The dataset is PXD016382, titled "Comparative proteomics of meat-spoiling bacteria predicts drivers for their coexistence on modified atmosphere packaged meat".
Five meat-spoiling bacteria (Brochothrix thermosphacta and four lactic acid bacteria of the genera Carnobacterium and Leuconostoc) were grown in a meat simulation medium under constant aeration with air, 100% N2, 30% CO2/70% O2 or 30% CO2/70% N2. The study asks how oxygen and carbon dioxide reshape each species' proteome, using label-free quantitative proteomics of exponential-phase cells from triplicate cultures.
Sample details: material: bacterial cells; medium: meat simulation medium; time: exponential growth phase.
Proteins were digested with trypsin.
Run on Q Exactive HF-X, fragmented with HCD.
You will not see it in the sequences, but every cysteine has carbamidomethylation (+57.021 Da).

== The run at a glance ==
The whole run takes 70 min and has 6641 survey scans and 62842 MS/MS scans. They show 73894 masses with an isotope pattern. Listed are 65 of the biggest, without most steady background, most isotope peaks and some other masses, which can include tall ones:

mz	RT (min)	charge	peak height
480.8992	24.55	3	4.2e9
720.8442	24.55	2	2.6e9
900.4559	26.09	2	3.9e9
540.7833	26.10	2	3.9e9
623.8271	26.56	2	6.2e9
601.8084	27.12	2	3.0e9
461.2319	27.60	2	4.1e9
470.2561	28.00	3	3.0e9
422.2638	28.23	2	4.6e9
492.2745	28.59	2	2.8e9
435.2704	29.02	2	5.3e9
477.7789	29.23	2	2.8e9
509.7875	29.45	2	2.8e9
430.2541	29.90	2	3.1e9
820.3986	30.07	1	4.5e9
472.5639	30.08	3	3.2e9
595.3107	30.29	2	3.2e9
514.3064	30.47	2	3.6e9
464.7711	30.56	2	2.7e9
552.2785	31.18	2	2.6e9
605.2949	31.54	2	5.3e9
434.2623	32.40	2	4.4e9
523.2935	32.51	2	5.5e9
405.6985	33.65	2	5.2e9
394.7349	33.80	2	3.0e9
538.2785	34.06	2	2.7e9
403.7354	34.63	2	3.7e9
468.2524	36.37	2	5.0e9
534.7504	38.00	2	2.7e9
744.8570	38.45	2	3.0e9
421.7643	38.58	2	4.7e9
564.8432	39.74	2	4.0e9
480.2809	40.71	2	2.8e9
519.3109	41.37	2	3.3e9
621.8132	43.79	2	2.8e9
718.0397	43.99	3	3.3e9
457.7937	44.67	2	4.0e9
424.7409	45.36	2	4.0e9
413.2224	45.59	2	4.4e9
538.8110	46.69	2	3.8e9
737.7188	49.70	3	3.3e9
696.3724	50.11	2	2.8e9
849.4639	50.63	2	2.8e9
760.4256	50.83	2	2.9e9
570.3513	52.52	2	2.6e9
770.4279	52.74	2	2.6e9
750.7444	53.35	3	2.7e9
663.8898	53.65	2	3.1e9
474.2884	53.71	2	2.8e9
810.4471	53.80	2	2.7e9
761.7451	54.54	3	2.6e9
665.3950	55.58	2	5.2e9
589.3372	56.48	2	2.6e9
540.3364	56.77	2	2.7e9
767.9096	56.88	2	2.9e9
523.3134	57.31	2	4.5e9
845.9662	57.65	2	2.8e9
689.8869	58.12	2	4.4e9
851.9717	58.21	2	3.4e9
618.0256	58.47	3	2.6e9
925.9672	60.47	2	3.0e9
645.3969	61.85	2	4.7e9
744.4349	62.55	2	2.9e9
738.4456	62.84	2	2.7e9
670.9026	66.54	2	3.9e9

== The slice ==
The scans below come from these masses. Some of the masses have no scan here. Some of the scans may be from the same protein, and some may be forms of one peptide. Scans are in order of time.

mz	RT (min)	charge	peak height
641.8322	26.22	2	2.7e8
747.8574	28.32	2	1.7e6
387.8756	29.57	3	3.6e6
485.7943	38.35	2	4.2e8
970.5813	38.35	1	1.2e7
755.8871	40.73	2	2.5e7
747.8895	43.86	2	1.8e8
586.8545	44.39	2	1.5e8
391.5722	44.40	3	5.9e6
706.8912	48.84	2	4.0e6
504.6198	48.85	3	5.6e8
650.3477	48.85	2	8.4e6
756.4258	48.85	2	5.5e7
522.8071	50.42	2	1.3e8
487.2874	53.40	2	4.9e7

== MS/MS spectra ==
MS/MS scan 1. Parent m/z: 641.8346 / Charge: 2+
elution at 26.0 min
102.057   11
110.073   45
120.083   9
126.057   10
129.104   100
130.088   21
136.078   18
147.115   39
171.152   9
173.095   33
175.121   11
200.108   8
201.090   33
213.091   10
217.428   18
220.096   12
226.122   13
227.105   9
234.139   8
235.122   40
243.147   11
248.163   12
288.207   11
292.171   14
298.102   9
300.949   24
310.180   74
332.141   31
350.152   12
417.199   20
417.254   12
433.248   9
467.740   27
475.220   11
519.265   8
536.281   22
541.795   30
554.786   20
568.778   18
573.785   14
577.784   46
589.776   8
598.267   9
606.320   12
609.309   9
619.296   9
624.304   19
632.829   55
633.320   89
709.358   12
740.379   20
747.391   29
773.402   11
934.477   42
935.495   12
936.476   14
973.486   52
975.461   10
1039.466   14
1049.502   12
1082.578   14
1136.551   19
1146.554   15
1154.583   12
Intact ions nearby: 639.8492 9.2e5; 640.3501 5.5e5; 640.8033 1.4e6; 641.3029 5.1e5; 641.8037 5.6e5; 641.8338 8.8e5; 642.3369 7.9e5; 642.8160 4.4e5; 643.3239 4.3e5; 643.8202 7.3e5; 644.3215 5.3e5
Fragment ions:
mz,ion
147.115,y1
310.180,y2
536.281,y4
1082.578,y8
541.795,y8++
606.320,y9++
201.090,b2
619.296,b5
747.391,b6
973.486,b8
1136.551,b9
568.778,b9++
129.104,y1-H2O
130.088,y1-NH3
292.171,y2-H2O
173.095,a2
632.829,precursor-H2O++
633.320,precursor-NH3++
227.105,int PE
102.057,immonium E
120.083,immonium F
136.078,immonium Y
Best match: AEFDRKPEYK
Chance of being right: 0.99
Protein: GNAT family N-acetyltransferase (RAK27_02420, A0AAW9K2H6)
Likely interfering peptide: HPDPQFEGQTK (2+, m/z 642.31): b2 235.122, y2 248.163, b3 350.152, y4 433.248, y6 709.358, y8 934.477, y9 1049.502, y10 1146.554

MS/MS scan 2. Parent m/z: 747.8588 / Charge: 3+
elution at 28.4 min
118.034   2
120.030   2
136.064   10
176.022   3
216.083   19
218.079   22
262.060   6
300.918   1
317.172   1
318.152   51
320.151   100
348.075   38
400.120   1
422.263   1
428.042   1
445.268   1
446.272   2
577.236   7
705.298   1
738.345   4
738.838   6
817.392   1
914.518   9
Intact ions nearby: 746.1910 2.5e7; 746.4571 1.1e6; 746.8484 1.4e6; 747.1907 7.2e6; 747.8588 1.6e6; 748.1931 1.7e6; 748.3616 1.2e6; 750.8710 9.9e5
Fragment ions: nothing assigned
Best match: no peptide assigned

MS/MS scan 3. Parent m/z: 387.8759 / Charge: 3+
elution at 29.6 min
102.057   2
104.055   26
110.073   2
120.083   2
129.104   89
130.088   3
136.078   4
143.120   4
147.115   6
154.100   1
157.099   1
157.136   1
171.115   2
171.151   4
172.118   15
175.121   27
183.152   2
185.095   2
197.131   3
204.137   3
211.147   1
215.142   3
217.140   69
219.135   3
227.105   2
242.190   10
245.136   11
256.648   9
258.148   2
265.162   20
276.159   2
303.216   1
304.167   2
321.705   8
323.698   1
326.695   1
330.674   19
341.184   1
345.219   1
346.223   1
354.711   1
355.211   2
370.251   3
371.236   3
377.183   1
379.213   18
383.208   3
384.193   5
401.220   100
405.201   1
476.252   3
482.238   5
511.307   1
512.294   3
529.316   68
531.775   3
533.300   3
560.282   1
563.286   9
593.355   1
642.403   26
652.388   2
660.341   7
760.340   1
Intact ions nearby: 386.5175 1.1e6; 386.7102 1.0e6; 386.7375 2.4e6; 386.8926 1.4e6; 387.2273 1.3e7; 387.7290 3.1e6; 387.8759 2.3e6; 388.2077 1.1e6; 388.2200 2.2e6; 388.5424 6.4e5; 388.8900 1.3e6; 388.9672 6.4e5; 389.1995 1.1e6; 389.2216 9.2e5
Fragment ions:
mz,ion
147.115,y1
204.137,y2
482.238,y8++
531.775,y9++
130.088,y1-NH3
171.151,a2
104.055,immonium M
Best match: VVDEMRVEGK
Chance of being right: 0.90
Protein: GNAT family N-acetyltransferase (RAK27_02420, A0AAW9K2H6)

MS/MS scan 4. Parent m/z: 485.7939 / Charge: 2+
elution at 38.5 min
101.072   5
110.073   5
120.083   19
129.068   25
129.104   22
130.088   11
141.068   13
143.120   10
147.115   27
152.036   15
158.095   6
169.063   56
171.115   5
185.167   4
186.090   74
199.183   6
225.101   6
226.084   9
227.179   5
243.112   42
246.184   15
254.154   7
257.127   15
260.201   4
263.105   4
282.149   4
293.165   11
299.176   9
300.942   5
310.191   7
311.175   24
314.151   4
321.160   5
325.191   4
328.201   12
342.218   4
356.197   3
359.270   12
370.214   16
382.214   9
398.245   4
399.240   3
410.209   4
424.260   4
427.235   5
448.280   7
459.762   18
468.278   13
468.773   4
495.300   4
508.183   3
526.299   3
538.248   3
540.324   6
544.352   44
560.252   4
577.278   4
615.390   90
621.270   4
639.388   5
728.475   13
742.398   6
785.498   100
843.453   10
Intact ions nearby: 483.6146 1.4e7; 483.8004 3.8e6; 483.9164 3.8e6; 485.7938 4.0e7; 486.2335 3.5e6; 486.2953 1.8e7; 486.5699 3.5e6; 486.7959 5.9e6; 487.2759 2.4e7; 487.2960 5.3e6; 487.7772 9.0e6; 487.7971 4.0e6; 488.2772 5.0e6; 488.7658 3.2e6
Fragment ions:
mz,ion
147.115,y1
246.184,y2
359.270,y3
544.352,y5
615.390,y6
728.475,y7
785.498,y8
186.090,b2
243.112,b3
356.197,b4
427.235,b5
129.104,y1-H2O
130.088,y1-NH3
169.063,b2-NH3
225.101,b3-H2O
226.084,b3-NH3
410.209,b5-NH3
158.095,a2
328.201,a4
399.240,a5
129.068,int AG
143.120,int GI-CO
171.115,int GI
257.127,int AGQ
299.176,int QGI
370.214,int QGIA
398.245,int GQLV
101.072,immonium Q
Best match: GQGIAGQLVK
Chance of being right: 0.99
Protein: GNAT family N-acetyltransferase (RAK27_02420, A0AAW9K2H6)

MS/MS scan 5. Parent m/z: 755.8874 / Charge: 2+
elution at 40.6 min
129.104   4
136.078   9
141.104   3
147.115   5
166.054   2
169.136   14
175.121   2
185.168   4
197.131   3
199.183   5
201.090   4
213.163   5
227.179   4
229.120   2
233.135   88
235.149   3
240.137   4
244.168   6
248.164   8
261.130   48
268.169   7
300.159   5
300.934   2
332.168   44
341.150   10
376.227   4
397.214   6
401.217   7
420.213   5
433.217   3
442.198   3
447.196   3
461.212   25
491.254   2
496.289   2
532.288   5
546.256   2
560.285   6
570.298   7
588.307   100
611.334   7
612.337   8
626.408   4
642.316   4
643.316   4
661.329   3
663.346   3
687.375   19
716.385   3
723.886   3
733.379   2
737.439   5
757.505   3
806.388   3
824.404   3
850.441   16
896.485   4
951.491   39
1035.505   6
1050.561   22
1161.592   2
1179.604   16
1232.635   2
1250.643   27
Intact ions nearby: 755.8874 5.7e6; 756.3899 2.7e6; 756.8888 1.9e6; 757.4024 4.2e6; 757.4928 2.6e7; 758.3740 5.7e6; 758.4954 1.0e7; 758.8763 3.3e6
Fragment ions:
mz,ion
147.115,y1
248.164,y2
420.213,y4
491.254,y5
588.307,y6
687.375,y7
850.441,y8
951.491,y9
1050.561,y10
1179.604,y11
1250.643,y12
261.130,b2
332.168,b3
461.212,b4
560.285,b5
661.329,b6
824.404,b7
129.104,y1-H2O
570.298,y6-H2O
1161.592,y11-H2O
1232.635,y12-H2O
197.131,b2-CH4SO
268.169,b3-CH4SO
397.214,b4-CH4SO
643.316,b6-H2O
806.388,b7-H2O
233.135,a2
433.217,a4
532.288,a5
723.886,precursor-CH4SO++
201.090,int AE
229.120,int EV
300.159,int AEV
341.150,int PAGD
442.198,int PAGDT
136.078,immonium Y
Best match: M(+15.99)IAEVTYVPAGDTK
Chance of being right: 0.99
Protein: GNAT family N-acetyltransferase (RAK27_02420, A0AAW9K2H6)

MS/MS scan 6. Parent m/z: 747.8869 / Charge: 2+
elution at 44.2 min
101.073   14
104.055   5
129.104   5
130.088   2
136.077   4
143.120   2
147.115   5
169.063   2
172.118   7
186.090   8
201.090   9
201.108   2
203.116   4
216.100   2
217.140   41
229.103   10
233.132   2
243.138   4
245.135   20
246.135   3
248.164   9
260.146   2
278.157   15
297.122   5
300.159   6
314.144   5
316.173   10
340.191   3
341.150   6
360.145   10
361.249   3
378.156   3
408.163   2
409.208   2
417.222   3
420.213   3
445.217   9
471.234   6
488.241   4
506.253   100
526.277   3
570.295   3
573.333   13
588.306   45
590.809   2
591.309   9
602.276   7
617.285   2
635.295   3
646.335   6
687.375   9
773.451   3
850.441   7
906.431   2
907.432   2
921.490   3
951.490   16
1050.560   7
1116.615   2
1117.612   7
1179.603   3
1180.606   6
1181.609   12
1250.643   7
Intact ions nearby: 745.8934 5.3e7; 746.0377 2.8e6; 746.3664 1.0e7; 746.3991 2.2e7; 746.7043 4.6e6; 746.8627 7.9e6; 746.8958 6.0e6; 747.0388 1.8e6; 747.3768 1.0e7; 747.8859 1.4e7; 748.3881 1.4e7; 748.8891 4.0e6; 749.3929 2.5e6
Against scan 5, this peptide measures about 16.00 Da lighter. Recurring here: scan 5's y4, y6, y7, y8, y9, y10, y11 and y12. Shifted by that mass: that scan's b2 to 245.135, b3 to 316.173, b4 to 445.217.
Fragment ions:
mz,ion
147.115,y1
248.164,y2
420.213,y4
588.306,y6
687.375,y7
850.441,y8
951.490,y9
1050.560,y10
1179.603,y11
1250.643,y12
245.135,b2
316.173,b3
445.217,b4
129.104,y1-H2O
130.088,y1-NH3
570.295,y6-H2O
526.277,b5-H2O
217.140,a2
417.222,a4
300.159,int AEV
341.150,int PAGD
104.055,immonium M
136.077,immonium Y
Best match: MIAEVTYVPAGDTK
Chance of being right: 0.99
Protein: GNAT family N-acetyltransferase (RAK27_02420, A0AAW9K2H6)

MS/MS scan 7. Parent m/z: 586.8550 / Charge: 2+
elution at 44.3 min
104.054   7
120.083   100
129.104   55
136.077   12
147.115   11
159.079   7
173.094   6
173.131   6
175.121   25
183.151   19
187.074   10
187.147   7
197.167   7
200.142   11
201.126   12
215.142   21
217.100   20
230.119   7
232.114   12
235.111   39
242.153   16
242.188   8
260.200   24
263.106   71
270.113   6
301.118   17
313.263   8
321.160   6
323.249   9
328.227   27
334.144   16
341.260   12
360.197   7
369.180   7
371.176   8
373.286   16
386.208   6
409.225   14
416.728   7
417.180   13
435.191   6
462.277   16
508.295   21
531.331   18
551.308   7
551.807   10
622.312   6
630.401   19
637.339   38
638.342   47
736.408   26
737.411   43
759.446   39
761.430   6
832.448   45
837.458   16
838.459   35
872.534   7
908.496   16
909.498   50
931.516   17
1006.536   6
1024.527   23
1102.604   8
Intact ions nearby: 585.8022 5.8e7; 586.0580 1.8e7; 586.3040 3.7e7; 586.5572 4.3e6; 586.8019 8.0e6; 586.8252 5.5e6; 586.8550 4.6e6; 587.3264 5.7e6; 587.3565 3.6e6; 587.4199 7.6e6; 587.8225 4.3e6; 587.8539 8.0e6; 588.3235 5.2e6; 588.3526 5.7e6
Fragment ions:
mz,ion
147.115,y1
462.277,y4
622.312,y5
832.448,y7
416.728,y7++
931.516,y8
242.188,b2
341.260,b3
129.104,y1-H2O
200.142,y2-H2O
201.126,y2-NH3
323.249,b3-H2O
313.263,a3
120.083,immonium F
Best match: KIVPLCPFAK
Chance of being right: 0.99
Protein: GNAT family N-acetyltransferase (RAK27_02420, A0AAW9K2H6)
Likely interfering peptide: FDATVEVAYR (2+, m/z 585.80): y1 175.121, b2 263.106, b3 334.144, y3 409.225, b4 435.191, y4 508.295, y5 637.339, y6 736.408, y7 837.458, y8 908.496

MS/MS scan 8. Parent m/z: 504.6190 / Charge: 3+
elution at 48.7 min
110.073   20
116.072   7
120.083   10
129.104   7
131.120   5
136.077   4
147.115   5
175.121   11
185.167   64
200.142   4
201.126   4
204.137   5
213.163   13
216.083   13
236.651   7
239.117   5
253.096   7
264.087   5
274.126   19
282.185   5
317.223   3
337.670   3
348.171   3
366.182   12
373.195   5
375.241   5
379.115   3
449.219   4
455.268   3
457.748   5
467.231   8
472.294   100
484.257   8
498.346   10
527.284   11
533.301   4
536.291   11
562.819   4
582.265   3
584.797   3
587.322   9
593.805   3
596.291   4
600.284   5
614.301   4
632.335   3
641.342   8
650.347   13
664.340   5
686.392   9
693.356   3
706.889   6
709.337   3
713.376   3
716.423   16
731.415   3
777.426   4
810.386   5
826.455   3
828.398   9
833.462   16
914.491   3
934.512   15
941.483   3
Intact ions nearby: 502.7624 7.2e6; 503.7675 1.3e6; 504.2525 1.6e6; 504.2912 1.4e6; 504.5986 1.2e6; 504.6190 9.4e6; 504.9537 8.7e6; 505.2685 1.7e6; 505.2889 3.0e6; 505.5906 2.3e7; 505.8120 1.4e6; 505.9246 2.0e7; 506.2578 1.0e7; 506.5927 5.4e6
Fragment ions:
mz,ion
175.121,y1
375.241,y3
472.294,y4
236.651,y4++
587.322,y5
686.392,y6
833.462,y7
934.512,y8
536.291,y9++
593.805,y10++
650.347,y11++
706.889,y12++
213.163,b2
826.455,b7
455.268,y4-NH3
527.284,y9-H2O++
584.797,y10-H2O++
641.342,y11-H2O++
185.167,a2
201.126,int SL
239.117,int HT
253.096,int DH
366.182,int LDH
467.231,int LDHT
110.073,immonium H
120.083,immonium F
Best match: VILDHTFVDPSLR
Chance of being right: 0.99
Protein: GNAT family N-acetyltransferase (RAK27_02420, A0AAW9K2H6)

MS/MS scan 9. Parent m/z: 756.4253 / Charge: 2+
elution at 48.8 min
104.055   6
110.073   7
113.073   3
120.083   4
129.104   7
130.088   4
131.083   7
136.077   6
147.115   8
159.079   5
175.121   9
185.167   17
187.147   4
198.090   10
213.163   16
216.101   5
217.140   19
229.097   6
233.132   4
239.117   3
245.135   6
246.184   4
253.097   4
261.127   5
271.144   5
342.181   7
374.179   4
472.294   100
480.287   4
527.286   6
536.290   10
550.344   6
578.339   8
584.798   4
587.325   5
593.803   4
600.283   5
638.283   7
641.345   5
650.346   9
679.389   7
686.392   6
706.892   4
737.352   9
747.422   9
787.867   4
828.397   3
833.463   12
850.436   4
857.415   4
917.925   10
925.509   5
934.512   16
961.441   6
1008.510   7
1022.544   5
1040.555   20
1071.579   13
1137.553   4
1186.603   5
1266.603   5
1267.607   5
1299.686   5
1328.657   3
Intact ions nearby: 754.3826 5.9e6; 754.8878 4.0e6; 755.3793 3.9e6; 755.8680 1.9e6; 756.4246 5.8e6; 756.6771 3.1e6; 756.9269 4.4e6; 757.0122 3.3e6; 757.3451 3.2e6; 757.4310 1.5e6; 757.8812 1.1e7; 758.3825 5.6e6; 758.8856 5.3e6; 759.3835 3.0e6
Same neutral mass as scan 8, in a different charge state and at about the same time. Recurring here: that scan's y5, y6, y7, y8, y9++, y10++, y11++ and y12++.
Fragment ions:
mz,ion
175.121,y1
472.294,y4
587.325,y5
686.392,y6
833.463,y7
934.512,y8
1071.579,y9
536.290,y9++
1186.603,y10
593.803,y10++
1299.686,y11
650.346,y11++
706.892,y12++
213.163,b2
578.339,b5
679.389,b6
1040.555,b9
527.286,y9-H2O++
584.798,y10-H2O++
641.345,y11-H2O++
1022.544,b9-H2O
185.167,a2
550.344,a5
747.422,precursor-H2O++
239.117,int HT
253.097,int DH
110.073,immonium H
120.083,immonium F
Best match: VILDHTFVDPSLR
Chance of being right: 0.99
Protein: GNAT family N-acetyltransferase (RAK27_02420, A0AAW9K2H6)
Likely interfering peptide: MIEEGTIVTAMCR (2+, m/z 755.86): b2 245.135, b3 374.179, y5 638.283, y6 737.352, y7 850.436, y9 1008.510, y10 1137.553, y11 1266.603

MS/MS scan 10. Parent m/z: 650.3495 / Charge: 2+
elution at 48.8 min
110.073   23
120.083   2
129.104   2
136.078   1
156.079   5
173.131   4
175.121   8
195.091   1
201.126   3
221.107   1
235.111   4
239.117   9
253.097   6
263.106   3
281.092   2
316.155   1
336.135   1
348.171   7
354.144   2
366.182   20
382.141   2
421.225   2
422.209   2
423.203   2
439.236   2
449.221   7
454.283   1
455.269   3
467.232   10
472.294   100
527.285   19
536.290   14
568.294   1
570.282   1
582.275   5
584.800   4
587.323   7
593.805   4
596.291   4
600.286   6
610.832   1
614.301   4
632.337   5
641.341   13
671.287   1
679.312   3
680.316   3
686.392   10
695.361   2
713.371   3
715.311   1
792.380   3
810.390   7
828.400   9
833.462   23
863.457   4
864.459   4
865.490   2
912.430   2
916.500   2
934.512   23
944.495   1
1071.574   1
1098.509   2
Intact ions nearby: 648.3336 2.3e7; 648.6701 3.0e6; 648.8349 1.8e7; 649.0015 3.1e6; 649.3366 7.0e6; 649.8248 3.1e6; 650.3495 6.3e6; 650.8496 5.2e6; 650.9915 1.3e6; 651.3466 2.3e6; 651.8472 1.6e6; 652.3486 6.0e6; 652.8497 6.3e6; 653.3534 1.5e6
Relative to scan 8, the neutral mass is about 212.15 Da lighter. The two peak together, so the shorter may have broken off the longer in the ion source. Recurring here: scan 8's y1, y4, y5, y6, y7, y8, y9++ and y10++. Moved by the same mass: that scan's b7 to 614.301 (b5 here).
Fragment ions:
mz,ion
175.121,y1
472.294,y4
587.323,y5
686.392,y6
833.462,y7
934.512,y8
1071.574,y9
536.290,y9++
593.805,y10++
366.182,b3
467.232,b4
614.301,b5
713.371,b6
828.400,b7
454.283,y4-H2O
455.269,y4-NH3
916.500,y8-H2O
527.285,y9-H2O++
584.800,y10-H2O++
348.171,b3-H2O
449.221,b4-H2O
596.291,b5-H2O
695.361,b6-H2O
810.390,b7-H2O
201.126,a2
439.236,a4
641.341,precursor-H2O++
221.107,int HT-H2O
239.117,int HT
253.097,int DH
336.135,int DHT-H2O
354.144,int DHT
110.073,immonium H
120.083,immonium F
Best match: LDHTFVDPSLR
Chance of being right: 0.99
Protein: GNAT family N-acetyltransferase (RAK27_02420, A0AAW9K2H6)

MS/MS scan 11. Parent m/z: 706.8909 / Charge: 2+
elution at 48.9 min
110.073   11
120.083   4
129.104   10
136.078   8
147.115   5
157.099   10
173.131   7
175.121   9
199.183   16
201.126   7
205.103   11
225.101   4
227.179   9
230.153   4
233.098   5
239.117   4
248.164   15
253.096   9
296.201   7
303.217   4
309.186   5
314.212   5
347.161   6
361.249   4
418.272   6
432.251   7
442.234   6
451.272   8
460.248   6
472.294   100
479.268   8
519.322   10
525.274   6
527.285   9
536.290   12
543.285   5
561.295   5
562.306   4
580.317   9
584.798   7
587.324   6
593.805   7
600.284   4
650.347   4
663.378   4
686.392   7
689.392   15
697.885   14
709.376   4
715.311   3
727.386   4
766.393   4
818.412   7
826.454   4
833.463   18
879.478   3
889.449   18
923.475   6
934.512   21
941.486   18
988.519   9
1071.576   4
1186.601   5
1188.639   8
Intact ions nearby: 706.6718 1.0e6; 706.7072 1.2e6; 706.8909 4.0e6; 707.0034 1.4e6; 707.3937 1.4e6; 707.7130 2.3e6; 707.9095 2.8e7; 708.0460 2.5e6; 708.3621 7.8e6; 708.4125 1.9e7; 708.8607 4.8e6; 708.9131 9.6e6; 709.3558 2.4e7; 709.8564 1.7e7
Relative to scan 8, the neutral mass is about 99.07 Da lighter. The two peak together, so the shorter may have broken off the longer in the ion source. Recurring here: scan 8's y4, y5, y6, y7, y8, y9++, y10++ and y11++. Moved by the same mass: scan 8's b7 to 727.386 (b6 here).
Fragment ions:
mz,ion
175.121,y1
472.294,y4
587.324,y5
686.392,y6
833.463,y7
934.512,y8
1071.576,y9
536.290,y9++
1186.601,y10
593.805,y10++
650.347,y11++
227.179,b2
479.268,b4
580.317,b5
727.386,b6
826.454,b7
941.486,b8
527.285,y9-H2O++
584.798,y10-H2O++
562.306,b5-H2O
709.376,b6-H2O
923.475,b8-H2O
199.183,a2
314.212,a3
451.272,a4
697.885,precursor-H2O++
173.131,int SL-CO
201.126,int SL
225.101,int DH-CO
239.117,int HT
253.096,int DH
110.073,immonium H
120.083,immonium F
Best match: ILDHTFVDPSLR
Chance of being right: 0.99
Protein: GNAT family N-acetyltransferase (RAK27_02420, A0AAW9K2H6)

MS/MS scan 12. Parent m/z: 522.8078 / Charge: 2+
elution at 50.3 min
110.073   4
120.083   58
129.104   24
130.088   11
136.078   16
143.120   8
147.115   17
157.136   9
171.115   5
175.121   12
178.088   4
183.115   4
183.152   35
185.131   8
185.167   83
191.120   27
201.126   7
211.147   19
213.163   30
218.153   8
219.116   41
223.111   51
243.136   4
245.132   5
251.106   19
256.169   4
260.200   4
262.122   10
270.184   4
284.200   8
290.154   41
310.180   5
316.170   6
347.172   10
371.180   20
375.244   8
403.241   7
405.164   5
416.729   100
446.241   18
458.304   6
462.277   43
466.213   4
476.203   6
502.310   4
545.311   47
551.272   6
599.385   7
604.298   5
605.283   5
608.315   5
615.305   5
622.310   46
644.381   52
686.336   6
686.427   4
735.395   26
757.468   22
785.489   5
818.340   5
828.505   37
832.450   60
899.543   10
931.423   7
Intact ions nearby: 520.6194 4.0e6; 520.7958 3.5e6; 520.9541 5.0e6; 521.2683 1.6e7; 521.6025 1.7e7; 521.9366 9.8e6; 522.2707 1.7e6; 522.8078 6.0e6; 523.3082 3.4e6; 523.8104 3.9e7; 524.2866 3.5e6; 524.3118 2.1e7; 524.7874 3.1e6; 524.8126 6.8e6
Relative to scan 7, the neutral mass is about 128.09 Da lighter. Shared peaks include that scan's y1, y4, y5, y7 and y7++. Moved by the same mass: scan 7's b3 to 213.163 (b2 here).
Fragment ions:
mz,ion
147.115,y1
218.153,y2
462.277,y4
622.310,y5
735.395,y6
832.450,y7
416.729,y7++
213.163,b2
129.104,y1-H2O
130.088,y1-NH3
201.126,y2-NH3
605.283,y5-NH3
185.167,a2
183.152,int PL-CO
191.120,int FA-CO
211.147,int PL
219.116,int FA
245.132,int PF
316.170,int PFA
371.180,int PLC
405.164,int CPF
476.203,int CPFA
615.305,int PLCPF
120.083,immonium F
Best match: IVPLCPFAK
Chance of being right: 0.99
Protein: GNAT family N-acetyltransferase (RAK27_02420, A0AAW9K2H6)

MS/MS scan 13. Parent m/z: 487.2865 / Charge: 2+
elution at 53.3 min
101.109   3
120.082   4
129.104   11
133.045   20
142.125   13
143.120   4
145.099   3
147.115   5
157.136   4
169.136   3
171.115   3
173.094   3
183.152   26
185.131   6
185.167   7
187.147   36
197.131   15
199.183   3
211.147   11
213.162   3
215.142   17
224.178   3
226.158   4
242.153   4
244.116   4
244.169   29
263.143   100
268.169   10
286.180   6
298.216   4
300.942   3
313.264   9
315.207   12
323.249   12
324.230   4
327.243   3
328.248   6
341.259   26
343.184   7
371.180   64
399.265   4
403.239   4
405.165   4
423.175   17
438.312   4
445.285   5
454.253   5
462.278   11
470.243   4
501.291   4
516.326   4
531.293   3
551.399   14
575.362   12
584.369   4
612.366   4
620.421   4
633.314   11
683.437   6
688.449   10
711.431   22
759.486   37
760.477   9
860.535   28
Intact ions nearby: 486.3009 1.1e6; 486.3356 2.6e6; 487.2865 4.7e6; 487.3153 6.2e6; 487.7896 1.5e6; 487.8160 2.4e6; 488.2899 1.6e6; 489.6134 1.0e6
Against scan 7, this peptide measures about 199.14 Da lighter. Shared peaks include that scan's b3. Moved by the same mass: scan 7's y4 to 263.143 (y2 here), y5 to 423.175 (y3 here), y7 to 633.314 (y5 here).
Fragment ions:
mz,ion
263.143,y2
423.175,y3
633.314,y5
341.259,b3
438.312,b4
551.399,b5
711.431,b6
405.165,y3-H2O
224.178,b2-H2O
323.249,b3-H2O
324.230,b3-NH3
211.147,b4-NH3++
101.109,a1
313.264,a3
683.437,a6
371.180,int PLC
120.082,immonium F
133.045,immonium C(cam)
Best match: KIVPLCPF
Chance of being right: 0.95
Protein: GNAT family N-acetyltransferase (RAK27_02420, A0AAW9K2H6)

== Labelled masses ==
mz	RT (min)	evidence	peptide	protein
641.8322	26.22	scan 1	AEFDRKPEYK	GNAT family N-acetyltransferase (A0AAW9K2H6)
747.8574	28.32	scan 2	unassigned	-
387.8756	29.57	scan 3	VVDEMRVEGK	GNAT family N-acetyltransferase (A0AAW9K2H6)
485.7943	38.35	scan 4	GQGIAGQLVK	GNAT family N-acetyltransferase (A0AAW9K2H6)
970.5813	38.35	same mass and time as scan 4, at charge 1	GQGIAGQLVK	GNAT family N-acetyltransferase (A0AAW9K2H6)
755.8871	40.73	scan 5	M(+15.99)IAEVTYVPAGDTK	GNAT family N-acetyltransferase (A0AAW9K2H6)
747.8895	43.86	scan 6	MIAEVTYVPAGDTK	GNAT family N-acetyltransferase (A0AAW9K2H6)
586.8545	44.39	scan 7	KIVPLCPFAK	GNAT family N-acetyltransferase (A0AAW9K2H6)
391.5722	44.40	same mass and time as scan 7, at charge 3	KIVPLCPFAK	GNAT family N-acetyltransferase (A0AAW9K2H6)
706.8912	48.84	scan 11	ILDHTFVDPSLR	GNAT family N-acetyltransferase (A0AAW9K2H6)
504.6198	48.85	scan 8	VILDHTFVDPSLR	GNAT family N-acetyltransferase (A0AAW9K2H6)
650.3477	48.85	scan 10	LDHTFVDPSLR	GNAT family N-acetyltransferase (A0AAW9K2H6)
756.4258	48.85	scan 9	VILDHTFVDPSLR	GNAT family N-acetyltransferase (A0AAW9K2H6)
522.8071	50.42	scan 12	IVPLCPFAK	GNAT family N-acetyltransferase (A0AAW9K2H6)
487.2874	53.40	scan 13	KIVPLCPF	GNAT family N-acetyltransferase (A0AAW9K2H6)

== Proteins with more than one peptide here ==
- Scans 1, 3, 4, 5, 6, 7, 8, 9, 10, 11, 12 and 13: 10 peptides of GNAT family N-acetyltransferase (RAK27_02420, A0AAW9K2H6). These scans cover residues 19-55 and 57-86 of its 90 residues.